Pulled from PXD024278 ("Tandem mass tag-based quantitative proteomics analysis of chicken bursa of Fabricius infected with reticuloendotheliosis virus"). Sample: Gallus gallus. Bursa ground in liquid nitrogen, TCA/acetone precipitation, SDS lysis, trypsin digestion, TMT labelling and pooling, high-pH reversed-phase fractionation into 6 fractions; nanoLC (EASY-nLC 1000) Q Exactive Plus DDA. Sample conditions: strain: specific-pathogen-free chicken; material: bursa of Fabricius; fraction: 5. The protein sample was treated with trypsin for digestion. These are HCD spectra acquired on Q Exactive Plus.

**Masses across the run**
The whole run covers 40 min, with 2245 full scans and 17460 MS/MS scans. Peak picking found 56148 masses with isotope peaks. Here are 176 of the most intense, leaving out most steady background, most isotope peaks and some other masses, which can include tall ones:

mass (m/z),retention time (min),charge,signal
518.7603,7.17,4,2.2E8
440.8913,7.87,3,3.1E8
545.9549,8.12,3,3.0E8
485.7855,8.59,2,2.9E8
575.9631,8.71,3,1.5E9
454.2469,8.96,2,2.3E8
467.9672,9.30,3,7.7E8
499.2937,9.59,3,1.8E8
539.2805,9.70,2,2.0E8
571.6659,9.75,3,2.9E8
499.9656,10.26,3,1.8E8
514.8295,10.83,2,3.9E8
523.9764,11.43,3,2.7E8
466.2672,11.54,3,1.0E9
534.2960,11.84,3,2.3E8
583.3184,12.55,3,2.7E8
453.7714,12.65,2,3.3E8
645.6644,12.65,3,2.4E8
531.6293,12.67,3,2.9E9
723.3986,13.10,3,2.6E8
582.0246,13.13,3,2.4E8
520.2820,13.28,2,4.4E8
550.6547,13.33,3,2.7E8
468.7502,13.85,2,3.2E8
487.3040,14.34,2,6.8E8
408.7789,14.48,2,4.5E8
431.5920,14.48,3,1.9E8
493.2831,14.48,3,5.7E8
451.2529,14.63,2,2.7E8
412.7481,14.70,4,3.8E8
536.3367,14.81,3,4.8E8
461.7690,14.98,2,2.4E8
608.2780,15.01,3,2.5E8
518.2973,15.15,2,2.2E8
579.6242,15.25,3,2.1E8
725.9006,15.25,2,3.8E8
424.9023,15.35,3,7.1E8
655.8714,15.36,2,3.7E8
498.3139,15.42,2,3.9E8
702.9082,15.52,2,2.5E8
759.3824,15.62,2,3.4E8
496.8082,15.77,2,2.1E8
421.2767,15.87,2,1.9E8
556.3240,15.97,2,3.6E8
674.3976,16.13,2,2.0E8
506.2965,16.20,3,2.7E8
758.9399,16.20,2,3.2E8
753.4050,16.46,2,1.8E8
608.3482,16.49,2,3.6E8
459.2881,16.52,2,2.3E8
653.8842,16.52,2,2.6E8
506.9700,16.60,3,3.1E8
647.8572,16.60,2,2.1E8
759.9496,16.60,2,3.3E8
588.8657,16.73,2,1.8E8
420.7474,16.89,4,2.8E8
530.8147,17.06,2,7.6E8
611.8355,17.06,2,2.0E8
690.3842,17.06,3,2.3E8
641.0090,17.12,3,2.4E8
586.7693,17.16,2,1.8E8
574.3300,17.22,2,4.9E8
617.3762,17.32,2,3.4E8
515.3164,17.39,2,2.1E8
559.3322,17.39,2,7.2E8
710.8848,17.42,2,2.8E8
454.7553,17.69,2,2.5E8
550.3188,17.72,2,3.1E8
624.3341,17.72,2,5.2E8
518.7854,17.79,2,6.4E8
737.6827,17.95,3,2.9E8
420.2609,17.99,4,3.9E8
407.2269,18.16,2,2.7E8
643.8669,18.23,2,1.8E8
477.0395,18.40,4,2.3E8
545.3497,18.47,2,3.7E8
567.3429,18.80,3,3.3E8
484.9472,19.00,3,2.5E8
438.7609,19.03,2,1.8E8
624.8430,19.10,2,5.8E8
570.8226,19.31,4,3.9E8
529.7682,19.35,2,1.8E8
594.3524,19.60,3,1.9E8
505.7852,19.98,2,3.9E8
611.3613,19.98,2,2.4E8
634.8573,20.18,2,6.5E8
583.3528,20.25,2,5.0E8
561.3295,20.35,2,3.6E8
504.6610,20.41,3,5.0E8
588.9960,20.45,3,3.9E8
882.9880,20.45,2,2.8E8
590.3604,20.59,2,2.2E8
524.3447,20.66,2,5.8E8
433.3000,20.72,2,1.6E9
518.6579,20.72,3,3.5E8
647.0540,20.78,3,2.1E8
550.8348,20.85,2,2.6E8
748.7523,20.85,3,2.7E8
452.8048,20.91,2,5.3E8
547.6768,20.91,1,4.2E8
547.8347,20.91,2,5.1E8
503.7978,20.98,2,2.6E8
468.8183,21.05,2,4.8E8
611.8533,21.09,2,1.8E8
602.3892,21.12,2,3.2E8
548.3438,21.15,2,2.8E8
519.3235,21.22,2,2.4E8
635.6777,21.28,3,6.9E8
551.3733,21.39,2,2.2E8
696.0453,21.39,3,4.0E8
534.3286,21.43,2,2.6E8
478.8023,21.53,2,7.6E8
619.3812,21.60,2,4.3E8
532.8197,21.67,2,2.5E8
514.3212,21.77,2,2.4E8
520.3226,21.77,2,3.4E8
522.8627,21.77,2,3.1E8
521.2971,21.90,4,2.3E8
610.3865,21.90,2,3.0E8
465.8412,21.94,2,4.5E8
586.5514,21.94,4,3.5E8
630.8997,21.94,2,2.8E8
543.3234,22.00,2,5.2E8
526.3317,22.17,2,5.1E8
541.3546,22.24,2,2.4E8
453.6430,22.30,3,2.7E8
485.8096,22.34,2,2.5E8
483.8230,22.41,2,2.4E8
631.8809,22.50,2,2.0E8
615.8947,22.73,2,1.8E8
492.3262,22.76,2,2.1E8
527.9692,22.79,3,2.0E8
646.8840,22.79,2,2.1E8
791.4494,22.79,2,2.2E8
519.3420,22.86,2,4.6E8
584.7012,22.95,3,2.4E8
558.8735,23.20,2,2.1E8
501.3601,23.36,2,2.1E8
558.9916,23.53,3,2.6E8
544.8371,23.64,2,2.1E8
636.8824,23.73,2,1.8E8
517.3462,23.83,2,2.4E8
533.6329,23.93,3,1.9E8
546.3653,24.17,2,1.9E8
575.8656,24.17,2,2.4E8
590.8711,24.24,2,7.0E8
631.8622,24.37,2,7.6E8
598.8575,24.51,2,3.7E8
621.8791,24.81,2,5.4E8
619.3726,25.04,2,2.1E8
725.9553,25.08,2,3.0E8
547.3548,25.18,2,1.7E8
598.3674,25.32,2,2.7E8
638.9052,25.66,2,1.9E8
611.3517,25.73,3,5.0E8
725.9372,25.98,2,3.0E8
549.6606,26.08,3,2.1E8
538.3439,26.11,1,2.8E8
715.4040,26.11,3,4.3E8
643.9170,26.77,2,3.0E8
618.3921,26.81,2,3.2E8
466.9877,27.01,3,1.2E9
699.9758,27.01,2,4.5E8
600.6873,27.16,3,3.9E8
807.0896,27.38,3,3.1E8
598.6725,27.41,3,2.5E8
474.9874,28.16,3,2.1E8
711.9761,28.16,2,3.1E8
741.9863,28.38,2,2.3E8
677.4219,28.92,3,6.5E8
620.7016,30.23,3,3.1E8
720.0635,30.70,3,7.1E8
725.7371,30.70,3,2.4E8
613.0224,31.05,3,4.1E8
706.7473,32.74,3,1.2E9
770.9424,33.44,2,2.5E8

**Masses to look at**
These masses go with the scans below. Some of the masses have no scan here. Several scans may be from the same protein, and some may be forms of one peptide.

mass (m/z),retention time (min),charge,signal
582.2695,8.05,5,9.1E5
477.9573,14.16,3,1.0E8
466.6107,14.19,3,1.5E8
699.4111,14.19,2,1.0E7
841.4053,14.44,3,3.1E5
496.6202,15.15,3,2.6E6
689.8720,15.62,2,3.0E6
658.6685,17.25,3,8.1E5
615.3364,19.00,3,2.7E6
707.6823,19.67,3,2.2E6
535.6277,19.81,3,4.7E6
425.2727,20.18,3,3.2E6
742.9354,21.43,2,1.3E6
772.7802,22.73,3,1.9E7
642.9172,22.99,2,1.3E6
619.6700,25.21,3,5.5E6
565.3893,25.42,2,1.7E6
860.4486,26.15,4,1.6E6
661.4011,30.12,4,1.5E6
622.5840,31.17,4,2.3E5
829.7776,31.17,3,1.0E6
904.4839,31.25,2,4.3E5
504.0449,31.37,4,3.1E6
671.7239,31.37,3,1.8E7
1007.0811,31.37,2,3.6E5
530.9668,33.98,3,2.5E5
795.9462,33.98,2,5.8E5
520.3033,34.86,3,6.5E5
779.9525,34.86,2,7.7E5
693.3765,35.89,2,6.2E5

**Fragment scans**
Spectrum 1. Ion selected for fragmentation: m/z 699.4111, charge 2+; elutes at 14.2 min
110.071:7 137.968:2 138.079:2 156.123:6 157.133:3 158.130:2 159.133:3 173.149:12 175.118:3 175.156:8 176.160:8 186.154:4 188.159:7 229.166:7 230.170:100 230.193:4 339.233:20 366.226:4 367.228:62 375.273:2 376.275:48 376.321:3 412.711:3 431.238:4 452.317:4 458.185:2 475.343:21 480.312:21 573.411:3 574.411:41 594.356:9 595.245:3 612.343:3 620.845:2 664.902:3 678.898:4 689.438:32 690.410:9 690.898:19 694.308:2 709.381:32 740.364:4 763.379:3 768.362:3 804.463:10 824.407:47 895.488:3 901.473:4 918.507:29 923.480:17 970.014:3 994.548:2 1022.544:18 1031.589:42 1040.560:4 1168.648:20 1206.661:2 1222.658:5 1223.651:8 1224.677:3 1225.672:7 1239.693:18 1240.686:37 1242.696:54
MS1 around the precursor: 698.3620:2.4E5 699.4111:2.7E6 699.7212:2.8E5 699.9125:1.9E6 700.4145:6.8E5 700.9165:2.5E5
Peptide candidates:
#1 (tmt)-HLNDDVVK(tmt) - 0.99
Protein: Caveolin-1 (CAV1, P35431)
Matched peaks:
m/z 376.275: y(1)+
m/z 475.343: y(2)+
m/z 574.411: y(3)+
m/z 689.438: y(4)+
m/z 804.463: y(5)+
m/z 918.507: y(6)+
m/z 1031.589: y(7)+
m/z 367.228: b(1)+
m/z 480.312: b(2)+
m/z 594.356: b(3)+
m/z 709.381: b(4)+
m/z 824.407: b(5)+
m/z 412.711: b(5)++
m/z 923.480: b(6)+
m/z 1022.544: b(7)+
m/z 901.473: y(6)-NH3+
m/z 339.233: a(1)+
m/z 452.317: a(2)+
m/z 994.548: a(7)+
m/z 690.410: precursor-H2O++
m/z 690.898: precursor-NH3++
m/z 458.185: internal LNDD
m/z 110.071: imm. H
m/z 230.170: whole tag

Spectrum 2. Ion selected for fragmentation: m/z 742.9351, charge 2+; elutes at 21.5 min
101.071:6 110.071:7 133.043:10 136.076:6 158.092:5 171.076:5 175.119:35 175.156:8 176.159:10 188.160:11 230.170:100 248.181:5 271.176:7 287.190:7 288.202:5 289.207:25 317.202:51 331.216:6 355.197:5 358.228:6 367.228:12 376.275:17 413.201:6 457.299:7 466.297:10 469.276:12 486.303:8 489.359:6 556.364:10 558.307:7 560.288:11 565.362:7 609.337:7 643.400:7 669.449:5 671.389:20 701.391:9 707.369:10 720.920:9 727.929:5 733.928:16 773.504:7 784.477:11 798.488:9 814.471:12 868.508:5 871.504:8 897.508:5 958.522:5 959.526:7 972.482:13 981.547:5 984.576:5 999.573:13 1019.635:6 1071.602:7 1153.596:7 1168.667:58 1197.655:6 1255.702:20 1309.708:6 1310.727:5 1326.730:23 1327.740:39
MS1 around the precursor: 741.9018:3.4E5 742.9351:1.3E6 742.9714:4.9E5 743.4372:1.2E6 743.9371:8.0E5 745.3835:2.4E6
Peptide candidates:
#1 (tmt)-SPSGILSQPTLR - 0.99
Protein: DNA-dependent protein kinase catalytic subunit (PRKDC, Q8QGX4)
Matched peaks:
m/z 175.119: y(1)+
m/z 288.202: y(2)+
m/z 486.303: y(4)+
m/z 701.391: y(6)+
m/z 814.471: y(7)+
m/z 984.576: y(9)+
m/z 1071.602: y(10)+
m/z 1168.667: y(11)+
m/z 317.202: b(1)+
m/z 558.307: b(4)+
m/z 671.389: b(5)+
m/z 784.477: b(6)+
m/z 871.504: b(7)+
m/z 999.573: b(8)+
m/z 1197.655: b(10)+
m/z 1310.727: b(11)+
m/z 158.092: y(1)-NH3+
m/z 271.176: y(2)-NH3+
m/z 469.276: y(4)-NH3+
m/z 981.547: b(8)-H2O+
m/z 289.207: a(1)+
m/z 733.928: precursor-H2O++
m/z 355.197: internal PSGI
m/z 101.071: imm. Q
m/z 230.170: whole tag
Likely co-fragmented peptide: (tmt)-HVVFGQVIK(tmt)/2 at m/z 742.97, with y(1)+ 376.275, b(2)+ 466.297, y(2)+ 489.359, b(3)+ 565.362, y(5)+ 773.504, b(6)+ 897.508, y(7)+ 1019.635

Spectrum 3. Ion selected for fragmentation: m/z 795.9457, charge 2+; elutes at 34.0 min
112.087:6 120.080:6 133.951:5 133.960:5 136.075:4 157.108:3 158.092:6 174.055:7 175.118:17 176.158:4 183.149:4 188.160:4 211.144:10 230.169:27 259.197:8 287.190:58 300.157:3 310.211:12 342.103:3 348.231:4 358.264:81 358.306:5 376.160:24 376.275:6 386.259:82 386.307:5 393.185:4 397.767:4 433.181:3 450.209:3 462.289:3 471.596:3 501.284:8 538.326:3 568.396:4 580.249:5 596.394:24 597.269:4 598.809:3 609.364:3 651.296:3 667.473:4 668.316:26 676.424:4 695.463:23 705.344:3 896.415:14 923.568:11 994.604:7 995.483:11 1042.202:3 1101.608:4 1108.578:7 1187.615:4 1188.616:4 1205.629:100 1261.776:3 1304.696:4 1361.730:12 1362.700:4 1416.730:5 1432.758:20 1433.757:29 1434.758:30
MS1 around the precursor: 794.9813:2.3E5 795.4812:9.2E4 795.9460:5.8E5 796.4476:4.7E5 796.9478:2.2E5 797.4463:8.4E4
Peptide candidates:
#1 (tmt)-GVPLVVEAFGW(diox)R - 0.90
Protein: Phosphoenolpyruvate carboxykinase [GTP], mitochondrial (PCK2, P21642)
Matched peaks:
m/z 175.118: y(1)+
m/z 393.185: y(2)+
m/z 450.209: y(3)+
m/z 597.269: y(4)+
m/z 668.316: y(5)+
m/z 896.415: y(7)+
m/z 995.483: y(8)+
m/z 1108.578: y(9)+
m/z 1205.629: y(10)+
m/z 1304.696: y(11)+
m/z 287.190: b(1)+
m/z 386.259: b(2)+
m/z 596.394: b(4)+
m/z 695.463: b(5)+
m/z 923.568: b(7)+
m/z 994.604: b(8)+
m/z 157.108: y(1)-H2O+
m/z 158.092: y(1)-NH3+
m/z 376.160: y(2)-NH3+
m/z 433.181: y(3)-NH3+
m/z 580.249: y(4)-NH3+
m/z 651.296: y(5)-NH3+
m/z 1187.615: y(10)-H2O+
m/z 1188.616: y(10)-NH3+
m/z 259.197: a(1)+
m/z 358.264: a(2)+
m/z 568.396: a(4)+
m/z 183.149: internal PL-CO
m/z 211.144: internal PL
m/z 300.157: internal VEA
m/z 310.211: internal VPL
m/z 112.087: imm. R-NH3
m/z 120.080: imm. F
m/z 230.169: whole tag

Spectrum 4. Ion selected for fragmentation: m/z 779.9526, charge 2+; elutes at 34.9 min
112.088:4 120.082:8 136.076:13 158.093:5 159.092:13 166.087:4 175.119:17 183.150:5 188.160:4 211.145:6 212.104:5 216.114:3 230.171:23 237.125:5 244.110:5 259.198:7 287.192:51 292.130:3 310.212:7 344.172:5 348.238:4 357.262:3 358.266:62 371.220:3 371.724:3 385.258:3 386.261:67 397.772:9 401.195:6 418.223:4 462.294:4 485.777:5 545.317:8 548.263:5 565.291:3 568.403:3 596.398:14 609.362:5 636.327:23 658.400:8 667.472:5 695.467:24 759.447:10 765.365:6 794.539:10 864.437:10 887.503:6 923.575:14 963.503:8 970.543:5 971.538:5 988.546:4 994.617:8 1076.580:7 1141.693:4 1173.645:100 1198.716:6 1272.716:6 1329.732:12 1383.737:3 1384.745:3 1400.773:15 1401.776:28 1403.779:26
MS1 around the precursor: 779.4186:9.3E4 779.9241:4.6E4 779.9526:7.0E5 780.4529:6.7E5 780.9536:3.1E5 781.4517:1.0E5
Compared with scan 3, the neutral mass is about 31.99 Da lighter. Recurring here: scan 3's b(1)+, b(2)+, b(4)+, b(5)+, b(7)+, b(8)+ and y(1)+. Moved by the same mass: that scan's y(3)+ to 418.223, y(4)+ to 565.291, y(5)+ to 636.327, y(7)+ to 864.437, y(8)+ to 963.503.
Peptide candidates:
#1 (tmt)-GVPLVVEAFGWR - 0.99
Protein: Phosphoenolpyruvate carboxykinase [GTP], mitochondrial (PCK2, P21642)
Matched peaks:
m/z 175.119: y(1)+
m/z 418.223: y(3)+
m/z 565.291: y(4)+
m/z 636.327: y(5)+
m/z 765.365: y(6)+
m/z 864.437: y(7)+
m/z 963.503: y(8)+
m/z 1076.580: y(9)+
m/z 1173.645: y(10)+
m/z 1272.716: y(11)+
m/z 287.192: b(1)+
m/z 386.261: b(2)+
m/z 596.398: b(4)+
m/z 695.467: b(5)+
m/z 794.539: b(6)+
m/z 923.575: b(7)+
m/z 994.617: b(8)+
m/z 1141.693: b(9)+
m/z 1198.716: b(10)+
m/z 158.093: y(1)-NH3+
m/z 344.172: y(2)-NH3+
m/z 401.195: y(3)-NH3+
m/z 548.263: y(4)-NH3+
m/z 259.198: a(1)+
m/z 358.266: a(2)+
m/z 568.403: a(4)+
m/z 667.472: a(5)+
m/z 183.150: internal PL-CO
m/z 211.145: internal PL
m/z 216.114: internal GW-CO
m/z 244.110: internal GW
m/z 310.212: internal VPL
m/z 609.362: internal PLVVEA
m/z 112.088: imm. R-NH3
m/z 120.082: imm. F
m/z 159.092: imm. W
m/z 230.171: whole tag

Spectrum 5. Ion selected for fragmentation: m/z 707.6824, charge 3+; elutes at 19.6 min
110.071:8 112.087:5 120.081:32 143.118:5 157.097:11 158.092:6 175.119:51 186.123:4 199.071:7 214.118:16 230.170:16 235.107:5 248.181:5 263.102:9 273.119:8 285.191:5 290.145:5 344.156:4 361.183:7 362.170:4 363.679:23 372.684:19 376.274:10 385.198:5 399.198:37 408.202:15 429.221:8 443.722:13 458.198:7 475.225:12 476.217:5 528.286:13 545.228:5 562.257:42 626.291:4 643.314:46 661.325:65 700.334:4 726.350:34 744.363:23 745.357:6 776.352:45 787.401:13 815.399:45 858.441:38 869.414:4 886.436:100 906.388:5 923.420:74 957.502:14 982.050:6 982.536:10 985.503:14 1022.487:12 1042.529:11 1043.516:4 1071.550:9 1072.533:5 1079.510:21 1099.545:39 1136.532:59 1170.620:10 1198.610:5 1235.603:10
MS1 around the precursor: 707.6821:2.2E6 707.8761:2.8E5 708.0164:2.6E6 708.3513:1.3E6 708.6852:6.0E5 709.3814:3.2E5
Peptide candidates: not identified

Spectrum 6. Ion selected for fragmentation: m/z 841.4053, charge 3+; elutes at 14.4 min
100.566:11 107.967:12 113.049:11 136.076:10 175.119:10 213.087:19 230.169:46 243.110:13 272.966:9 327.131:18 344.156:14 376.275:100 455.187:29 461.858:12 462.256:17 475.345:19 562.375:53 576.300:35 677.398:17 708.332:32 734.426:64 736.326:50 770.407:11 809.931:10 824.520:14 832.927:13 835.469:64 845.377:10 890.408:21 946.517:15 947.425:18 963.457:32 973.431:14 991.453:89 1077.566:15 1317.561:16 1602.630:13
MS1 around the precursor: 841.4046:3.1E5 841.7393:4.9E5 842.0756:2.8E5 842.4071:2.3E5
Peptide candidates:
#1 (tmt)-TMNC(cam)PGTPDNQNQTGDSVK(tmt) - 0.99
Protein: Tetratricopeptide repeat, ankyrin repeat and coiled-coil containing 1 (TANC1, A0A8V0YFN4)
Matched peaks:
m/z 376.275: y(1)+
m/z 475.345: y(2)+
m/z 562.375: y(3)+
m/z 677.398: y(4)+
m/z 734.426: y(5)+
m/z 835.469: y(6)+
m/z 1077.566: y(8)+
m/z 462.256: b(2)+
m/z 576.300: b(3)+
m/z 736.326: b(4)+
m/z 890.408: b(6)+
m/z 991.453: b(7)+
m/z 1317.561: b(10)+
m/z 946.517: y(7)-NH3+
m/z 973.431: b(7)-H2O+
m/z 708.332: a(4)+
m/z 963.457: a(7)+
m/z 213.087: internal PD
m/z 243.110: internal NQ
m/z 327.131: internal PDN
m/z 344.156: internal NQT
m/z 455.187: internal PDNQ
m/z 230.169: whole tag

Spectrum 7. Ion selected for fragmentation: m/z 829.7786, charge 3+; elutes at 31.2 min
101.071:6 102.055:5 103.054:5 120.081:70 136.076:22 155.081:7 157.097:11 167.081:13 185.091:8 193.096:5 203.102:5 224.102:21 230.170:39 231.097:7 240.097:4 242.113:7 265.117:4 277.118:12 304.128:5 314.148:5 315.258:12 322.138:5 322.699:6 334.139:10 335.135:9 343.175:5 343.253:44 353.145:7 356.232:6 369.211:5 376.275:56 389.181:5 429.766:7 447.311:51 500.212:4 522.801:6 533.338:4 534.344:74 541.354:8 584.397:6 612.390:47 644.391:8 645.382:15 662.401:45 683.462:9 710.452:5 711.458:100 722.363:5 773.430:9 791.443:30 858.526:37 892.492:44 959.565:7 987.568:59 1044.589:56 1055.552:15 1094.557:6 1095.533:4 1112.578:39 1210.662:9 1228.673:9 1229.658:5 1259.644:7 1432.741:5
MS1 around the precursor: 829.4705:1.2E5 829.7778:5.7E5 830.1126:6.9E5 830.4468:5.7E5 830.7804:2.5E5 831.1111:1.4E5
Peptide candidates:
#1 (tmt)-LPTAVFEGPSFGYTEQSAK(tmt) - 0.99
Protein: Dystrobrevin alpha (DTNA, A0A1D5NYE9)
Matched peaks:
m/z 376.275: y(1)+
m/z 447.311: y(2)+
m/z 534.344: y(3)+
m/z 662.401: y(4)+
m/z 791.443: y(5)+
m/z 892.492: y(6)+
m/z 1055.552: y(7)+
m/z 1112.578: y(8)+
m/z 1259.644: y(9)+
m/z 722.363: y(11)++
m/z 343.253: b(1)+
m/z 541.354: b(3)+
m/z 612.390: b(4)+
m/z 711.458: b(5)+
m/z 858.526: b(6)+
m/z 987.568: b(7)+
m/z 1044.589: b(8)+
m/z 1228.673: b(10)+
m/z 644.391: y(4)-H2O+
m/z 322.699: y(4)-H2O++
m/z 773.430: y(5)-H2O+
m/z 1094.557: y(8)-H2O+
m/z 1210.662: b(10)-H2O+
m/z 315.258: a(1)+
m/z 584.397: a(4)+
m/z 683.462: a(5)+
m/z 155.081: internal GP
m/z 157.097: internal PS-CO
m/z 167.081: internal PS-H2O
m/z 185.091: internal PS
m/z 203.102: internal TE-CO
m/z 224.102: internal GPS-H2O
m/z 231.097: internal TE
m/z 242.113: internal GPS
m/z 265.117: internal YT
m/z 277.118: internal FE
m/z 304.128: internal GYT-H2O
m/z 322.138: internal GYT
m/z 334.139: internal FEG
m/z 369.211: internal PTAV
m/z 389.181: internal GPSF
m/z 101.071: imm. Q
m/z 102.055: imm. E
m/z 120.081: imm. F
m/z 136.076: imm. Y
m/z 230.170: whole tag

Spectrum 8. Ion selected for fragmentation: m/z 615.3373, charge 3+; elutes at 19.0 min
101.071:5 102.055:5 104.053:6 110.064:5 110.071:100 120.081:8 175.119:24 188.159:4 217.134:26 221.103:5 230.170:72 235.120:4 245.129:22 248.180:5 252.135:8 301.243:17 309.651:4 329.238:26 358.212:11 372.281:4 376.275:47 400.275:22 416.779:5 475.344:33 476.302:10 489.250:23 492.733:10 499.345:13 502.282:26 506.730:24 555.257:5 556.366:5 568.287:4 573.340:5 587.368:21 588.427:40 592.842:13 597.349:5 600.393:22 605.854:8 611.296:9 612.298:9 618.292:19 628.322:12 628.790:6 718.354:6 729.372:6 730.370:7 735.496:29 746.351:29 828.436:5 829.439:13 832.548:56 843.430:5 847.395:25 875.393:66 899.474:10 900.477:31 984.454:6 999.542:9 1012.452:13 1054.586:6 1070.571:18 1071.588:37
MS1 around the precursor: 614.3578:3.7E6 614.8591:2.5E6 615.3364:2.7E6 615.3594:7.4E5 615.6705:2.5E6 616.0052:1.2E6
Peptide candidates:
#1 (tmt)-GSDEQEHPFLVK(tmt) - 0.99
Protein: DNA-dependent protein kinase catalytic subunit (PRKDC, Q8QGX4)
Matched peaks:
m/z 376.275: y(1)+
m/z 475.344: y(2)+
m/z 588.427: y(3)+
m/z 735.496: y(4)+
m/z 832.548: y(5)+
m/z 416.779: y(5)++
m/z 489.250: b(3)+
m/z 618.292: b(4)+
m/z 746.351: b(5)+
m/z 875.393: b(6)+
m/z 1012.452: b(7)+
m/z 506.730: b(7)++
m/z 555.257: b(8)++
m/z 628.790: b(9)++
m/z 718.354: a(5)+
m/z 847.395: a(6)+
m/z 984.454: a(7)+
m/z 217.134: internal PF-CO
m/z 235.120: internal HP
m/z 245.129: internal PF
m/z 358.212: internal PFL
m/z 101.071: imm. Q
m/z 102.055: imm. E
m/z 110.071: imm. H
m/z 120.081: imm. F
m/z 230.170: whole tag
Likely co-fragmented peptide: (tmt)-VAVTPPGMAR/2 at m/z 614.36, with y(1)+ 175.119, b(2)+ 400.275, b(3)+ 499.345, b(4)+ 600.393, y(6)+ 628.322, y(7)+ 729.372, y(8)+ 828.436, y(9)+ 899.474

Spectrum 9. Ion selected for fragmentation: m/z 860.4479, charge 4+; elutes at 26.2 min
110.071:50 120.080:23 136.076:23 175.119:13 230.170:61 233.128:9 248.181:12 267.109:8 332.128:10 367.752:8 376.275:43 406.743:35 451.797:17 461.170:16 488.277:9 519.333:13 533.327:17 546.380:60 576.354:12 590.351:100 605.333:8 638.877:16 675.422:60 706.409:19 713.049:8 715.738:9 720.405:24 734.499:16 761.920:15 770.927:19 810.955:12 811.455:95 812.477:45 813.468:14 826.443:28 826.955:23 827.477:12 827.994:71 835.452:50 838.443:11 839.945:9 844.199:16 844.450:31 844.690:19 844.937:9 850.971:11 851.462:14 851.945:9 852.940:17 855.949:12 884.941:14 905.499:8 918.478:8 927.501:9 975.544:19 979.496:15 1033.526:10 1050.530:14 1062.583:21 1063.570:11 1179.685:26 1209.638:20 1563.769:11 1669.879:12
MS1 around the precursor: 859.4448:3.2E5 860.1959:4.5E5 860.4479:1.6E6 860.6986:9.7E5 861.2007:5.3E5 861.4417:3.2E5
Peptide candidates:
#1 (tmt)-FK(tmt)PAYNPYTEPSM(ox)EVFSYHEGLK(tmt) selected as M+1 - 0.95
Protein: Phenylalanine--tRNA ligase alpha subunit (FARSA, Q5ZJQ2)
Matched peaks:
m/z 376.275: y(1)+
m/z 546.380: y(3)+
m/z 675.422: y(4)+
m/z 812.477: y(5)+
m/z 406.743: y(5)++
m/z 975.544: y(6)+
m/z 488.277: y(6)++
m/z 1062.583: y(7)+
m/z 1209.638: y(8)+
m/z 605.333: y(8)++
m/z 884.941: y(13)++
m/z 734.499: b(2)+
m/z 367.752: b(2)++
m/z 451.797: b(4)++
m/z 533.327: b(5)++
m/z 1179.685: b(6)+
m/z 590.351: b(6)++
m/z 638.877: b(7)++
m/z 720.405: b(8)++
m/z 770.927: b(9)++
m/z 1669.879: b(10)+
m/z 835.452: b(10)++
m/z 927.501: b(12)++
m/z 852.940: y(13)-CH4SO++
m/z 761.920: b(9)-H2O++
m/z 826.443: b(10)-H2O++
m/z 918.478: b(12)-H2O++
m/z 844.199: precursor-CH4SO++++
m/z 855.949: precursor-NH3++++
m/z 267.109: internal HE
m/z 332.128: internal PSM(ox)
m/z 461.170: internal EPSM(ox)
m/z 110.071: imm. H
m/z 120.080: imm. F
m/z 136.076: imm. Y
m/z 230.170: whole tag
m/z 844.450: precursor-CH4SO++++ M+1

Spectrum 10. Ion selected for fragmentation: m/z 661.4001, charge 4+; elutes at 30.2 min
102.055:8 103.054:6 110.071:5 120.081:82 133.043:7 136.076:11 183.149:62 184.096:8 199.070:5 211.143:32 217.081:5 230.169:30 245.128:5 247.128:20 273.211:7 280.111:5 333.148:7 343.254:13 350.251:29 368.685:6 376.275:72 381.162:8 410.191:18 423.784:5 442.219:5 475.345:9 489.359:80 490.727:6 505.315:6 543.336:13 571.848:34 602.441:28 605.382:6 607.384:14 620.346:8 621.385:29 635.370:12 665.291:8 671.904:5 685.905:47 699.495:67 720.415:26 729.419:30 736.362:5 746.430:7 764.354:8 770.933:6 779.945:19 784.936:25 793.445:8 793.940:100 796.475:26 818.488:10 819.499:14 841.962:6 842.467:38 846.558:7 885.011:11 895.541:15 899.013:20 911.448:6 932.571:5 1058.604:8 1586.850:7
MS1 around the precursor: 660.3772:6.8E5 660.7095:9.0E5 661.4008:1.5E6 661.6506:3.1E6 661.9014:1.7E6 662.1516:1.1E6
Peptide candidates:
#1 (tmt)-LK(tmt)QEQGVESEPLFPIIK(tmt) - 0.99
Protein: Splicing factor Cactin (CACTIN, A0A8V1A7E7)
Matched peaks:
m/z 376.275: y(1)+
m/z 489.359: y(2)+
m/z 602.441: y(3)+
m/z 699.495: y(4)+
m/z 350.251: y(4)++
m/z 846.558: y(5)+
m/z 423.784: y(5)++
m/z 343.254: b(1)+
m/z 543.336: b(5)++
m/z 571.848: b(6)++
m/z 621.385: b(7)++
m/z 685.905: b(8)++
m/z 729.419: b(9)++
m/z 793.940: b(10)++
m/z 842.467: b(11)++
m/z 899.013: b(12)++
m/z 720.415: b(9)-H2O++
m/z 784.936: b(10)-H2O++
m/z 183.149: internal PL-CO
m/z 199.070: internal ES-H2O
m/z 211.143: internal PL
m/z 217.081: internal ES
m/z 245.128: internal FP
m/z 102.055: imm. E
m/z 120.081: imm. F
m/z 230.169: whole tag

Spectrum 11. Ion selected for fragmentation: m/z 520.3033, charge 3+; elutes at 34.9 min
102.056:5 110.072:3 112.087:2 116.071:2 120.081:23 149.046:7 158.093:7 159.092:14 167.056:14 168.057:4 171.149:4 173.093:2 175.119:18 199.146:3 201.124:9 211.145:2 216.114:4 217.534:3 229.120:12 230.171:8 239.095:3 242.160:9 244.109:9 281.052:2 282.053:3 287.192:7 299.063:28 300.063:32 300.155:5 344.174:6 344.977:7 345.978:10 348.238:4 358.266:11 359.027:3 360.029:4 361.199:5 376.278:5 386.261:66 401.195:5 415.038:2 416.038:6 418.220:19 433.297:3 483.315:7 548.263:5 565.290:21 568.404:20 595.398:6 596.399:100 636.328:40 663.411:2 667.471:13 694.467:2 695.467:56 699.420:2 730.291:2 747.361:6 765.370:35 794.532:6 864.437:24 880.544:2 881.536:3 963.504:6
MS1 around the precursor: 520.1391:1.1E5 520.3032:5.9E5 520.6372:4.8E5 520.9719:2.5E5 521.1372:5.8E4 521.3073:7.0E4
Same neutral mass as scan 4, at another charge and at about the same time. Shared peaks include that scan's b(6)+, y(1)+, y(3)+, y(4)+, y(5)+, y(6)+, y(7)+ and y(8)+.
Peptide candidates:
#1 (tmt)-GVPLVVEAFGWR - 0.99
Protein: Phosphoenolpyruvate carboxykinase [GTP], mitochondrial (PCK2, P21642)
Matched peaks:
m/z 175.119: y(1)+
m/z 361.199: y(2)+
m/z 418.220: y(3)+
m/z 565.290: y(4)+
m/z 636.328: y(5)+
m/z 765.370: y(6)+
m/z 864.437: y(7)+
m/z 963.504: y(8)+
m/z 287.192: b(1)+
m/z 386.261: b(2)+
m/z 483.315: b(3)+
m/z 596.399: b(4)+
m/z 695.467: b(5)+
m/z 794.532: b(6)+
m/z 158.093: y(1)-NH3+
m/z 344.174: y(2)-NH3+
m/z 401.195: y(3)-NH3+
m/z 548.263: y(4)-NH3+
m/z 747.361: y(6)-H2O+
m/z 358.266: a(2)+
m/z 568.404: a(4)+
m/z 667.471: a(5)+
m/z 171.149: internal VV-CO
m/z 199.146: internal VV
m/z 201.124: internal VE-CO
m/z 211.145: internal PL
m/z 216.114: internal GW-CO
m/z 229.120: internal VE
m/z 244.109: internal GW
m/z 300.155: internal VEA
m/z 102.056: imm. E
m/z 112.087: imm. R-NH3
m/z 120.081: imm. F
m/z 159.092: imm. W
m/z 230.171: whole tag

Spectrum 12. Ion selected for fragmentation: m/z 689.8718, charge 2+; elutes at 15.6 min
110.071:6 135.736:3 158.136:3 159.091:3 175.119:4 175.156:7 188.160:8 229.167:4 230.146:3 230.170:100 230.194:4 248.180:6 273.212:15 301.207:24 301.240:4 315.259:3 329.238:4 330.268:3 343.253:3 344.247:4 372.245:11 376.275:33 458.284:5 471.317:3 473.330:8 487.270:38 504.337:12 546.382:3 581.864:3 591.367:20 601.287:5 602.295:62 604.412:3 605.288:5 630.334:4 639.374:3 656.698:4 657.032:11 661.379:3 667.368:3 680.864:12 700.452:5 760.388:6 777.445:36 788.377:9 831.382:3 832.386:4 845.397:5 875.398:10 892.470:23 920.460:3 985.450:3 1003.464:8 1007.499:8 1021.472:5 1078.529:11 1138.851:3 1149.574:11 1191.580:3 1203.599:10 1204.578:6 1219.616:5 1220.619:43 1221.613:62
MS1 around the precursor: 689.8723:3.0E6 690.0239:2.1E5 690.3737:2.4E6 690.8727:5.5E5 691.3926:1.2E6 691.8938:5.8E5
Peptide candidates:
#1 (tmt)-AADDWSQK(tmt) - 0.99
Protein: Mis18-binding protein 1 (MIS18BP1, A0A8V0Z4U5)
Matched peaks:
m/z 376.275: y(1)+
m/z 504.337: y(2)+
m/z 591.367: y(3)+
m/z 777.445: y(4)+
m/z 892.470: y(5)+
m/z 1007.499: y(6)+
m/z 1078.529: y(7)+
m/z 301.207: b(1)+
m/z 372.245: b(2)+
m/z 487.270: b(3)+
m/z 602.295: b(4)+
m/z 788.377: b(5)+
m/z 875.398: b(6)+
m/z 1003.464: b(7)+
m/z 985.450: b(7)-H2O+
m/z 273.212: a(1)+
m/z 344.247: a(2)+
m/z 680.864: precursor-H2O++
m/z 159.091: imm. W
m/z 230.170: whole tag

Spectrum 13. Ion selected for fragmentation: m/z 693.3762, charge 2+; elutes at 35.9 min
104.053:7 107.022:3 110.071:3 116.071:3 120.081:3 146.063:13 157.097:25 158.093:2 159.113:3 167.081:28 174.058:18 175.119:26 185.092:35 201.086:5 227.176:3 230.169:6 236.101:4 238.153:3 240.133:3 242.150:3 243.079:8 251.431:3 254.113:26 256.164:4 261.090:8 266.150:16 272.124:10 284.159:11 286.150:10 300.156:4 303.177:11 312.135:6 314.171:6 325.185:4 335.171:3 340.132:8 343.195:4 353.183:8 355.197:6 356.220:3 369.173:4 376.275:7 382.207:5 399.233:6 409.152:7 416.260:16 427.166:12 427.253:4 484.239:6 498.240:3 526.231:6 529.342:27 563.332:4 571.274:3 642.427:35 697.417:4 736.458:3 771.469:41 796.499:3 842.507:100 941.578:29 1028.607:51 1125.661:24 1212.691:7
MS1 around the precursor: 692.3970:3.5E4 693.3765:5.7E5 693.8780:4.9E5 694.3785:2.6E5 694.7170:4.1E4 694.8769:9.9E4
Peptide candidates:
#1 (ac)-MSPSVAELLLQR - 0.99
Protein: Phenylalanine--tRNA ligase alpha subunit (FARSA, Q5ZJQ2)
Matched peaks:
m/z 175.119: y(1)+
m/z 303.177: y(2)+
m/z 416.260: y(3)+
m/z 529.342: y(4)+
m/z 642.427: y(5)+
m/z 771.469: y(6)+
m/z 842.507: y(7)+
m/z 941.578: y(8)+
m/z 1028.607: y(9)+
m/z 1125.661: y(10)+
m/z 563.332: y(10)++
m/z 1212.691: y(11)+
m/z 174.058: b(1)+
m/z 261.090: b(2)+
m/z 158.093: y(1)-NH3+
m/z 286.150: y(2)-NH3+
m/z 399.233: y(3)-NH3+
m/z 243.079: b(2)-H2O+
m/z 340.132: b(3)-H2O+
m/z 427.166: b(4)-H2O+
m/z 526.231: b(5)-H2O+
m/z 146.063: a(1)+
m/z 157.097: internal SP-CO
m/z 167.081: internal SP-H2O
m/z 185.092: internal SP
m/z 201.086: internal AE
m/z 227.176: internal LL
m/z 242.150: internal LQ
m/z 254.113: internal SPS-H2O
m/z 266.150: internal PSV-H2O
m/z 272.124: internal SPS
m/z 284.159: internal PSV
m/z 300.156: internal VAE
m/z 314.171: internal AEL
m/z 355.197: internal PSVA
m/z 356.220: internal ELL
m/z 427.253: internal AELL
m/z 484.239: internal PSVAE
m/z 104.053: imm. M

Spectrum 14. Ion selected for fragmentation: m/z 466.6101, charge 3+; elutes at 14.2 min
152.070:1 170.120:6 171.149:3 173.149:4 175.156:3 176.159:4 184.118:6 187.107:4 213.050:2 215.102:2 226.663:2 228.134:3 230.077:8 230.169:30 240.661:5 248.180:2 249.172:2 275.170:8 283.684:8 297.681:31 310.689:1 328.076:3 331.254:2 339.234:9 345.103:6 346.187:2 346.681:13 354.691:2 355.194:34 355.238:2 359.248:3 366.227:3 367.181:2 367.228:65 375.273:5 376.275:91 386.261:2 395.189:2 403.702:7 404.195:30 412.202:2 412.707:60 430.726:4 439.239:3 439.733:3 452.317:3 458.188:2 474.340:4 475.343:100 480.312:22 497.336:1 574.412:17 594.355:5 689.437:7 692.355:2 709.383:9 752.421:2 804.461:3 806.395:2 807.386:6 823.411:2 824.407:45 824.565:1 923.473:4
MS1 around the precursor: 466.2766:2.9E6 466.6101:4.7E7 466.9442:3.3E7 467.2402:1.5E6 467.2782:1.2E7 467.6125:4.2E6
The same neutral mass as scan 1, at another charge and at about the same time. Recurring here: scan 1's b(5)+, b(5)++, b(6)+, y(1)+, y(2)+, y(3)+, y(4)+ and y(5)+.
Peptide candidates:
#1 (tmt)-HLNDDVVK(tmt) - 0.99
Protein: Caveolin-1 (CAV1, P35431)
Matched peaks:
m/z 376.275: y(1)+
m/z 475.343: y(2)+
m/z 574.412: y(3)+
m/z 689.437: y(4)+
m/z 804.461: y(5)+
m/z 367.228: b(1)+
m/z 184.118: b(1)++
m/z 480.312: b(2)+
m/z 240.661: b(2)++
m/z 594.355: b(3)+
m/z 297.681: b(3)++
m/z 709.383: b(4)+
m/z 355.194: b(4)++
m/z 824.407: b(5)+
m/z 412.707: b(5)++
m/z 923.473: b(6)+
m/z 359.248: y(1)-NH3+
m/z 692.355: b(4)-NH3+
m/z 346.187: b(4)-H2O++
m/z 346.681: b(4)-NH3++
m/z 806.395: b(5)-H2O+
m/z 807.386: b(5)-NH3+
m/z 403.702: b(5)-H2O++
m/z 404.195: b(5)-NH3++
m/z 339.234: a(1)+
m/z 452.317: a(2)+
m/z 187.107: internal DV-CO
m/z 215.102: internal DV
m/z 228.134: internal LN
m/z 230.077: internal ND
m/z 345.103: internal NDD
m/z 458.188: internal LNDD
m/z 230.169: whole tag

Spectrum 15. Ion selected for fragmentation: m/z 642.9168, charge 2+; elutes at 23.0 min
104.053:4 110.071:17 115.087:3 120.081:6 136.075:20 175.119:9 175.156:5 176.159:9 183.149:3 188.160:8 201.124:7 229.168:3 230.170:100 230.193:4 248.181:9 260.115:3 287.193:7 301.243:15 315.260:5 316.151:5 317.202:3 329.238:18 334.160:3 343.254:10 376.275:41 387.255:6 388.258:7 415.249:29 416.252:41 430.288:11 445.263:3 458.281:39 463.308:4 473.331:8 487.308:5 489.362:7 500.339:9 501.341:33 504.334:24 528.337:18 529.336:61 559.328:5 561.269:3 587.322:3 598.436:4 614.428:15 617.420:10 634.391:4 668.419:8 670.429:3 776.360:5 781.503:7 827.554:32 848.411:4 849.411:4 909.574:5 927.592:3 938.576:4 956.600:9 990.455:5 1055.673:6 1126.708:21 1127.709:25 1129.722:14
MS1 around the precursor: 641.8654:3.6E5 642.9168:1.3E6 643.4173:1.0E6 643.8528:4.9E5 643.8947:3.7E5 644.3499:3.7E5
Peptide candidates:
#1 (tmt)-VEPLIQK(tmt) - 0.95
Protein: DBH-like monooxygenase protein 1 (MOXD1, Q98ST7)
Matched peaks:
m/z 376.275: y(1)+
m/z 504.334: y(2)+
m/z 617.420: y(3)+
m/z 827.554: y(5)+
m/z 956.600: y(6)+
m/z 329.238: b(1)+
m/z 458.281: b(2)+
m/z 668.419: b(4)+
m/z 781.503: b(5)+
m/z 487.308: y(2)-NH3+
m/z 301.243: a(1)+
m/z 430.288: a(2)+
m/z 230.170: whole tag

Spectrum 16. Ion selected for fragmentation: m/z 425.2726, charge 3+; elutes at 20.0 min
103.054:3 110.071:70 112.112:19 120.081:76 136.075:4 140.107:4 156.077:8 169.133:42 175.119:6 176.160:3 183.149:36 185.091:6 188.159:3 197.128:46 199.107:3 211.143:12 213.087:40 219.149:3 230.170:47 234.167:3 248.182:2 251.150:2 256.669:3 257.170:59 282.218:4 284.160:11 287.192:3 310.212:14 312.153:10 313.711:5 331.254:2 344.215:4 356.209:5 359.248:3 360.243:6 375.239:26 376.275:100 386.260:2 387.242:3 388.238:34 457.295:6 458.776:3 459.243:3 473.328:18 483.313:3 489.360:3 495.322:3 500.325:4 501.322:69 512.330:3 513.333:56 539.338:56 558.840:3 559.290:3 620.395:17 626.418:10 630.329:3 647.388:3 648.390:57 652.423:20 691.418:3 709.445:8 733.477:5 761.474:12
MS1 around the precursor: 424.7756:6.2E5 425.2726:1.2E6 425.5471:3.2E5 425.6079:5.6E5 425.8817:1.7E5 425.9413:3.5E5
Peptide candidates:
#1 (tmt)-GTIFLHK(tmt) - 0.99
Protein: Immunoglobulin domain-containing protein (A0A8V0XL17)
Matched peaks:
m/z 376.275: y(1)+
m/z 513.333: y(2)+
m/z 257.170: y(2)++
m/z 626.418: y(3)+
m/z 313.711: y(3)++
m/z 387.242: y(4)++
m/z 287.192: b(1)+
m/z 388.238: b(2)+
m/z 501.322: b(3)+
m/z 648.390: b(4)+
m/z 761.474: b(5)+
m/z 359.248: y(1)-NH3+
m/z 495.322: y(2)-H2O+
m/z 483.313: b(3)-H2O+
m/z 360.243: a(2)+
m/z 473.328: a(3)+
m/z 620.395: a(4)+
m/z 733.477: a(5)+
m/z 251.150: internal LH
m/z 110.071: imm. H
m/z 120.081: imm. F
m/z 230.170: whole tag

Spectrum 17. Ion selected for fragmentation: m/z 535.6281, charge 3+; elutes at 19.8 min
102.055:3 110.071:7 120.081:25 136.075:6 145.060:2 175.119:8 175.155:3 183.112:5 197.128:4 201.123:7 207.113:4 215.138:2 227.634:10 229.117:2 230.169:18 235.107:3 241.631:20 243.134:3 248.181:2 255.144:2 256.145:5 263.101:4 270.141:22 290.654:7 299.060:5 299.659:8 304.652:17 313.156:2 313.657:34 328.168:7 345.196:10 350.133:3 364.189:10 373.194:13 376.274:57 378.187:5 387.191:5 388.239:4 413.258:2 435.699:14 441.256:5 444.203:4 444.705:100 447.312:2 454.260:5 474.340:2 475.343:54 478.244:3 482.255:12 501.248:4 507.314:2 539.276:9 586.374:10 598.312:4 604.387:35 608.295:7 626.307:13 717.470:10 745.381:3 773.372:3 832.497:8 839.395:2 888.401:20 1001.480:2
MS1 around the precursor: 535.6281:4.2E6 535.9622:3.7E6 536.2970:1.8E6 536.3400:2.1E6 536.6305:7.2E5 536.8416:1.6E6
Peptide candidates:
#1 (tmt)-DHGSFDLEVK(tmt) - 0.99
Protein: Bactericidal permeability-increasing protein (CDK5RAP1, A0A8V0YR14)
Matched peaks:
m/z 376.274: y(1)+
m/z 475.343: y(2)+
m/z 604.387: y(3)+
m/z 717.470: y(4)+
m/z 832.497: y(5)+
m/z 345.196: b(1)+
m/z 482.255: b(2)+
m/z 241.631: b(2)++
m/z 539.276: b(3)+
m/z 270.141: b(3)++
m/z 626.307: b(4)+
m/z 313.657: b(4)++
m/z 773.372: b(5)+
m/z 387.191: b(5)++
m/z 888.401: b(6)+
m/z 444.705: b(6)++
m/z 1001.480: b(7)+
m/z 501.248: b(7)++
m/z 586.374: y(3)-H2O+
m/z 608.295: b(4)-H2O+
m/z 304.652: b(4)-H2O++
m/z 378.187: b(5)-H2O++
m/z 435.699: b(6)-H2O++
m/z 454.260: a(2)+
m/z 598.312: a(4)+
m/z 745.381: a(5)+
m/z 145.060: internal GS
m/z 201.123: internal DL-CO
m/z 207.113: internal SF-CO
m/z 215.138: internal LE-CO
m/z 229.117: internal DL
m/z 235.107: internal SF
m/z 243.134: internal LE
m/z 263.101: internal FD
m/z 350.133: internal SFD
m/z 102.055: imm. E
m/z 110.071: imm. H
m/z 120.081: imm. F
m/z 230.169: whole tag

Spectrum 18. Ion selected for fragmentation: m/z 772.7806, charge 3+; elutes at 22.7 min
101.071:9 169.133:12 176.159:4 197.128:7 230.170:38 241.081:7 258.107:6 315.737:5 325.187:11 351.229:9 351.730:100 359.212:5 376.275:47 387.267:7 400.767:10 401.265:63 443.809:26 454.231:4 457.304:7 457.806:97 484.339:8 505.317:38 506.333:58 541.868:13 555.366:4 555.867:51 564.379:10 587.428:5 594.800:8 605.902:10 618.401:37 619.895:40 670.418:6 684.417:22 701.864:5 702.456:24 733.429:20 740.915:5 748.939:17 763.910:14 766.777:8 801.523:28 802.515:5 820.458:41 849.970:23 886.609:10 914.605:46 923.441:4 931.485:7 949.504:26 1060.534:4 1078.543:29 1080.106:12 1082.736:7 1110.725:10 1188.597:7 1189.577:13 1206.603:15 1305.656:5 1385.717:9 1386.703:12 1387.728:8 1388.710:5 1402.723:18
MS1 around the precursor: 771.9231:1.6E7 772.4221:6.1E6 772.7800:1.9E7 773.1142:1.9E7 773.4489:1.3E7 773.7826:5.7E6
Peptide candidates:
#1 (tmt)-K(tmt)DVLPVQEESDLEK(tmt) - 0.99
Protein: Cytoplasmic dynein 1 intermediate chain 2 (DYNC1I2, A0A8V0ZRT5)
Matched peaks:
m/z 376.275: y(1)+
m/z 505.317: y(2)+
m/z 618.401: y(3)+
m/z 733.429: y(4)+
m/z 820.458: y(5)+
m/z 949.504: y(6)+
m/z 1078.543: y(7)+
m/z 1206.603: y(8)+
m/z 1402.723: y(10)+
m/z 701.864: y(10)++
m/z 587.428: b(1)+
m/z 702.456: b(2)+
m/z 351.730: b(2)++
m/z 801.523: b(3)+
m/z 401.265: b(3)++
m/z 914.605: b(4)+
m/z 457.806: b(4)++
m/z 506.333: b(5)++
m/z 1110.725: b(6)+
m/z 555.867: b(6)++
m/z 619.895: b(7)++
m/z 684.417: b(8)++
m/z 748.939: b(9)++
m/z 849.970: b(11)++
m/z 931.485: y(6)-H2O+
m/z 1060.534: y(7)-H2O+
m/z 1188.597: y(8)-H2O+
m/z 1189.577: y(8)-NH3+
m/z 594.800: y(8)-H2O++
m/z 886.609: a(4)+
m/z 1082.736: a(6)+
m/z 766.777: precursor-H2O+++
m/z 169.133: internal PV-CO
m/z 197.128: internal PV
m/z 258.107: internal QE
m/z 325.187: internal PVQ
m/z 454.231: internal PVQE
m/z 101.071: imm. Q
m/z 230.170: whole tag

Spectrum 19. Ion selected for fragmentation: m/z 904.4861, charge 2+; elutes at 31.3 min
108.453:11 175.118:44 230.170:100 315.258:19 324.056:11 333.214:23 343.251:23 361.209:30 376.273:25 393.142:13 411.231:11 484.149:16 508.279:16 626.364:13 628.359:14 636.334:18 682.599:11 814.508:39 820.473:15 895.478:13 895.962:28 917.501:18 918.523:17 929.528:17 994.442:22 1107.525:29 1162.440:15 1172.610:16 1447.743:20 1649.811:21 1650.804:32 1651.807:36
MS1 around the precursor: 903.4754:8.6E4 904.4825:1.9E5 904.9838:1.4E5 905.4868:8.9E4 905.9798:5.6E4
Peptide candidates:
#1 (tmt)-MFQNEDLLSNIVR - 0.75
Protein: DNA-dependent protein kinase catalytic subunit (PRKDC, Q8QGX4), if the peptide is right
Matched peaks:
m/z 175.118: y(1)+
m/z 814.508: y(7)+
m/z 929.528: y(8)+
m/z 1172.610: y(10)+
m/z 1447.743: y(12)+
m/z 361.209: b(1)+
m/z 508.279: b(2)+
m/z 636.334: b(3)+
m/z 994.442: b(6)+
m/z 1107.525: b(7)+
m/z 333.214: a(1)+
m/z 895.478: precursor-H2O++
m/z 895.962: precursor-NH3++
m/z 230.170: whole tag

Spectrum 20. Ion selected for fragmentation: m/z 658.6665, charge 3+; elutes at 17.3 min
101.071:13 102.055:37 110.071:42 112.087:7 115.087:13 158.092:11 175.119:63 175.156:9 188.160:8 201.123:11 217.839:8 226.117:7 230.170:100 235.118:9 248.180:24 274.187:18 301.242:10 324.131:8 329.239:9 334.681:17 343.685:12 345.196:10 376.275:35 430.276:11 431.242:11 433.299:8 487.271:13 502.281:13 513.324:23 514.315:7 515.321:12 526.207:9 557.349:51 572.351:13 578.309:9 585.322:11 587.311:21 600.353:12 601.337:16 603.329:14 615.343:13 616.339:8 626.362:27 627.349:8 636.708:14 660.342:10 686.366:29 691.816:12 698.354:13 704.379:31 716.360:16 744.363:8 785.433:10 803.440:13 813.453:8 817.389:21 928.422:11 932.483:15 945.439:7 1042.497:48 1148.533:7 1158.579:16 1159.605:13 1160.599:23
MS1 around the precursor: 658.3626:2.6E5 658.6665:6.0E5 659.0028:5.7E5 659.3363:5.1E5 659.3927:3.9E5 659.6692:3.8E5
Peptide candidates:
#1 (tmt)-NSATTVEPQNNWEVR - 0.99
Protein: DNA-dependent protein kinase catalytic subunit (PRKDC, Q8QGX4)
Matched peaks:
m/z 175.119: y(1)+
m/z 274.187: y(2)+
m/z 817.389: y(6)+
m/z 945.439: y(7)+
m/z 1042.497: y(8)+
m/z 431.242: b(2)+
m/z 502.281: b(3)+
m/z 603.329: b(4)+
m/z 704.379: b(5)+
m/z 803.440: b(6)+
m/z 932.483: b(7)+
m/z 158.092: y(1)-NH3+
m/z 928.422: y(7)-NH3+
m/z 585.322: b(4)-H2O+
m/z 686.366: b(5)-H2O+
m/z 785.433: b(6)-H2O+
m/z 101.071: imm. Q
m/z 102.055: imm. E
m/z 112.087: imm. R-NH3
m/z 230.170: whole tag

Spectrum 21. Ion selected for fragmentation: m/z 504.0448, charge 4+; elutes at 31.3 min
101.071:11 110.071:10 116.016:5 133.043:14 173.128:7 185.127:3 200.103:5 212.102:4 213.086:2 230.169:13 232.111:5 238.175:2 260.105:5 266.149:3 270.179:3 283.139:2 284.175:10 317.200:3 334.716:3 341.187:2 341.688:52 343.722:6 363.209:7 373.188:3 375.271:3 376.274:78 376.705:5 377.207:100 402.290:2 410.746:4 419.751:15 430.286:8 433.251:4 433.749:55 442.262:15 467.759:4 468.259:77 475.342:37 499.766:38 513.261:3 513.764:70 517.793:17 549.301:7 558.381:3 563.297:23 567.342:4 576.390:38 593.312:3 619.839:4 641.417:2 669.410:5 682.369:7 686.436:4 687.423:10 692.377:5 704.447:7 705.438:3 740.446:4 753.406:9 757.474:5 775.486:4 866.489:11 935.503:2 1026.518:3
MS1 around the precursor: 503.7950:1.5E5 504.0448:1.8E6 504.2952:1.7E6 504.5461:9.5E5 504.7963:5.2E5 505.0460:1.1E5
Peptide candidates:
#1 (tmt)-SLHDALC(cam)VLAQTVK(tmt) - 0.99
Protein: T-complex protein 1 subunit beta (CCT2, A0A8V0YCP2)
Matched peaks:
m/z 376.274: y(1)+
m/z 475.342: y(2)+
m/z 238.175: y(2)++
m/z 576.390: y(3)+
m/z 704.447: y(4)+
m/z 775.486: y(5)+
m/z 317.200: b(1)+
m/z 430.286: b(2)+
m/z 567.342: b(3)+
m/z 284.175: b(3)++
m/z 682.369: b(4)+
m/z 341.688: b(4)++
m/z 753.406: b(5)+
m/z 377.207: b(5)++
m/z 866.489: b(6)+
m/z 433.749: b(6)++
m/z 1026.518: b(7)+
m/z 513.764: b(7)++
m/z 563.297: b(8)++
m/z 619.839: b(9)++
m/z 558.381: y(3)-H2O+
m/z 686.436: y(4)-H2O+
m/z 687.423: y(4)-NH3+
m/z 343.722: y(4)-H2O++
m/z 757.474: y(5)-H2O+
m/z 402.290: a(2)+
m/z 185.127: internal AL
m/z 200.103: internal AQ
m/z 232.111: internal C(cam)V-CO
m/z 260.105: internal C(cam)V
m/z 373.188: internal LC(cam)V
m/z 101.071: imm. Q
m/z 110.071: imm. H
m/z 133.043: imm. C(cam)
m/z 230.169: whole tag

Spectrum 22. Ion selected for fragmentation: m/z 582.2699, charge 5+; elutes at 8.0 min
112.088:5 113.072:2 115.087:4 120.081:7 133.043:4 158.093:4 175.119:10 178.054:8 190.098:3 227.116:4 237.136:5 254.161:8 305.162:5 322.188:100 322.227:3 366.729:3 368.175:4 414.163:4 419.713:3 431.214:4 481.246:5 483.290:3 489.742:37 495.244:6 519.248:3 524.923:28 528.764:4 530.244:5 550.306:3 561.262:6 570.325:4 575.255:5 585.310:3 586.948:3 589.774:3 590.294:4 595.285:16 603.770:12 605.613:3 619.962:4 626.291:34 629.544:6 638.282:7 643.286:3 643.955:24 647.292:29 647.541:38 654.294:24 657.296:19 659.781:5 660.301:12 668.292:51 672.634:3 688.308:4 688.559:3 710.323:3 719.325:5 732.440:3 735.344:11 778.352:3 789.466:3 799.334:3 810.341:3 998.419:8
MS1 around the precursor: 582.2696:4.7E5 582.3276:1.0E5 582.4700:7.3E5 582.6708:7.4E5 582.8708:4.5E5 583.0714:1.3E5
Peptide candidates:
#1 (tmt)-RNSC(cam)NQC(cam)GEPRPEDSRPSGGDFR - 0.99
Protein: TATA-box binding protein associated factor 15 (TAF15, E1BT66)
Matched peaks:
m/z 175.119: y(1)+
m/z 322.188: y(2)+
m/z 735.344: y(7)+
m/z 368.175: y(7)++
m/z 489.742: y(9)++
m/z 660.301: y(12)++
m/z 524.923: y(14)+++
m/z 586.948: y(16)+++
m/z 431.214: b(5)++
m/z 495.244: b(6)++
m/z 575.255: b(7)++
m/z 603.770: b(8)++
m/z 668.292: b(9)++
m/z 530.244: b(11)+++
m/z 605.613: b(13)+++
m/z 643.955: b(14)+++
m/z 158.093: y(1)-NH3+
m/z 305.162: y(2)-NH3+
m/z 483.290: b(2)-NH3+
m/z 570.325: b(3)-NH3+
m/z 659.781: b(9)-NH3++
m/z 254.161: internal PR
m/z 414.163: internal PSGGD
m/z 595.285: internal PRPED
m/z 112.088: imm. R-NH3
m/z 120.081: imm. F
m/z 133.043: imm. C(cam)

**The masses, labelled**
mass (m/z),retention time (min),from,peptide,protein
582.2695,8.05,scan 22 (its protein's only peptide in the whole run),(tmt)-RNSC(cam)NQC(cam)GEPRPEDSRPSGGDFR,TAF15 (rests on one peptide)
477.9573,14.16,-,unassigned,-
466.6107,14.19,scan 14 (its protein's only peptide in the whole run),(tmt)-HLNDDVVK(tmt),CAV1 (rests on one peptide)
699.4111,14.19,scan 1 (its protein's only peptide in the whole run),(tmt)-HLNDDVVK(tmt),CAV1 (rests on one peptide)
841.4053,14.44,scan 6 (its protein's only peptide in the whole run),(tmt)-TMNC(cam)PGTPDNQNQTGDSVK(tmt),TANC1 (rests on one peptide)
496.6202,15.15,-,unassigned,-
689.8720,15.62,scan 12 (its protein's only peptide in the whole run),(tmt)-AADDWSQK(tmt),MIS18BP1 (rests on one peptide)
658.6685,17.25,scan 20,(tmt)-NSATTVEPQNNWEVR,PRKDC
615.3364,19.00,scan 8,(tmt)-GSDEQEHPFLVK(tmt),PRKDC
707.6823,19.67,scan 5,unassigned,-
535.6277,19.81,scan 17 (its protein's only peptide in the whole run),(tmt)-DHGSFDLEVK(tmt),CDK5RAP1 (rests on one peptide)
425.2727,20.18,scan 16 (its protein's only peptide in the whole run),(tmt)-GTIFLHK(tmt),Immunoglobulin domain-containing protein (A0A8V0XL17) (rests on one peptide)
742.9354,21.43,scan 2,(tmt)-SPSGILSQPTLR,PRKDC
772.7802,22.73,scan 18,(tmt)-K(tmt)DVLPVQEESDLEK(tmt),DYNC1I2
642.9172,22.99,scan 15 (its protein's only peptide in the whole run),(tmt)-VEPLIQK(tmt),MOXD1 (rests on one peptide)
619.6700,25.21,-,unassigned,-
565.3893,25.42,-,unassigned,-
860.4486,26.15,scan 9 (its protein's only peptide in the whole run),(tmt)-FK(tmt)PAYNPYTEPSM(ox)EVFSYHEGLK(tmt) selected as M+1,FARSA (rests on one peptide)
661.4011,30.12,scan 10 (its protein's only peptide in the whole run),(tmt)-LK(tmt)QEQGVESEPLFPIIK(tmt),CACTIN (rests on one peptide)
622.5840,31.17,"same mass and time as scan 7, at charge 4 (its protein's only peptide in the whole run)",(tmt)-LPTAVFEGPSFGYTEQSAK(tmt),DTNA (rests on one peptide)
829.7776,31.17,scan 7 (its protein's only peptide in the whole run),(tmt)-LPTAVFEGPSFGYTEQSAK(tmt),DTNA (rests on one peptide)
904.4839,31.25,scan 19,(tmt)-MFQNEDLLSNIVR (uncertain),"PRKDC, if the peptide is right"
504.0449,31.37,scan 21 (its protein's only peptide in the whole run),(tmt)-SLHDALC(cam)VLAQTVK(tmt),CCT2 (rests on one peptide)
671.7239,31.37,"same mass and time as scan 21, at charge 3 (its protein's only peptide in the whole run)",(tmt)-SLHDALC(cam)VLAQTVK(tmt),CCT2 (rests on one peptide)
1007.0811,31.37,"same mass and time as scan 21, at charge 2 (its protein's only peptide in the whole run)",(tmt)-SLHDALC(cam)VLAQTVK(tmt),CCT2 (rests on one peptide)
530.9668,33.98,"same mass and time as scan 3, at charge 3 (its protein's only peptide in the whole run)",(tmt)-GVPLVVEAFGW(diox)R,PCK2 (rests on one peptide)
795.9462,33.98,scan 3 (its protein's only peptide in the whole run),(tmt)-GVPLVVEAFGW(diox)R,PCK2 (rests on one peptide)
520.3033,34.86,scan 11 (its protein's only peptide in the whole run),(tmt)-GVPLVVEAFGWR,PCK2 (rests on one peptide)
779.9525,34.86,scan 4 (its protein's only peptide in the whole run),(tmt)-GVPLVVEAFGWR,PCK2 (rests on one peptide)
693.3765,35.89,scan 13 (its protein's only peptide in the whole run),(ac)-MSPSVAELLLQR,FARSA (rests on one peptide)

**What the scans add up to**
- Scans 2, 8 and 20: 3 peptides of DNA-dependent protein kinase catalytic subunit (PRKDC, Q8QGX4). These scans cover residues 798-812, 1229-1240 and 3748-3759 of its 4134 residues. Scan 19 may belong here too.
- Scans 9 and 13: 2 peptides of Phenylalanine--tRNA ligase alpha subunit (FARSA, Q5ZJQ2). These scans cover residues 1-12 and 408-430 of its 443 residues.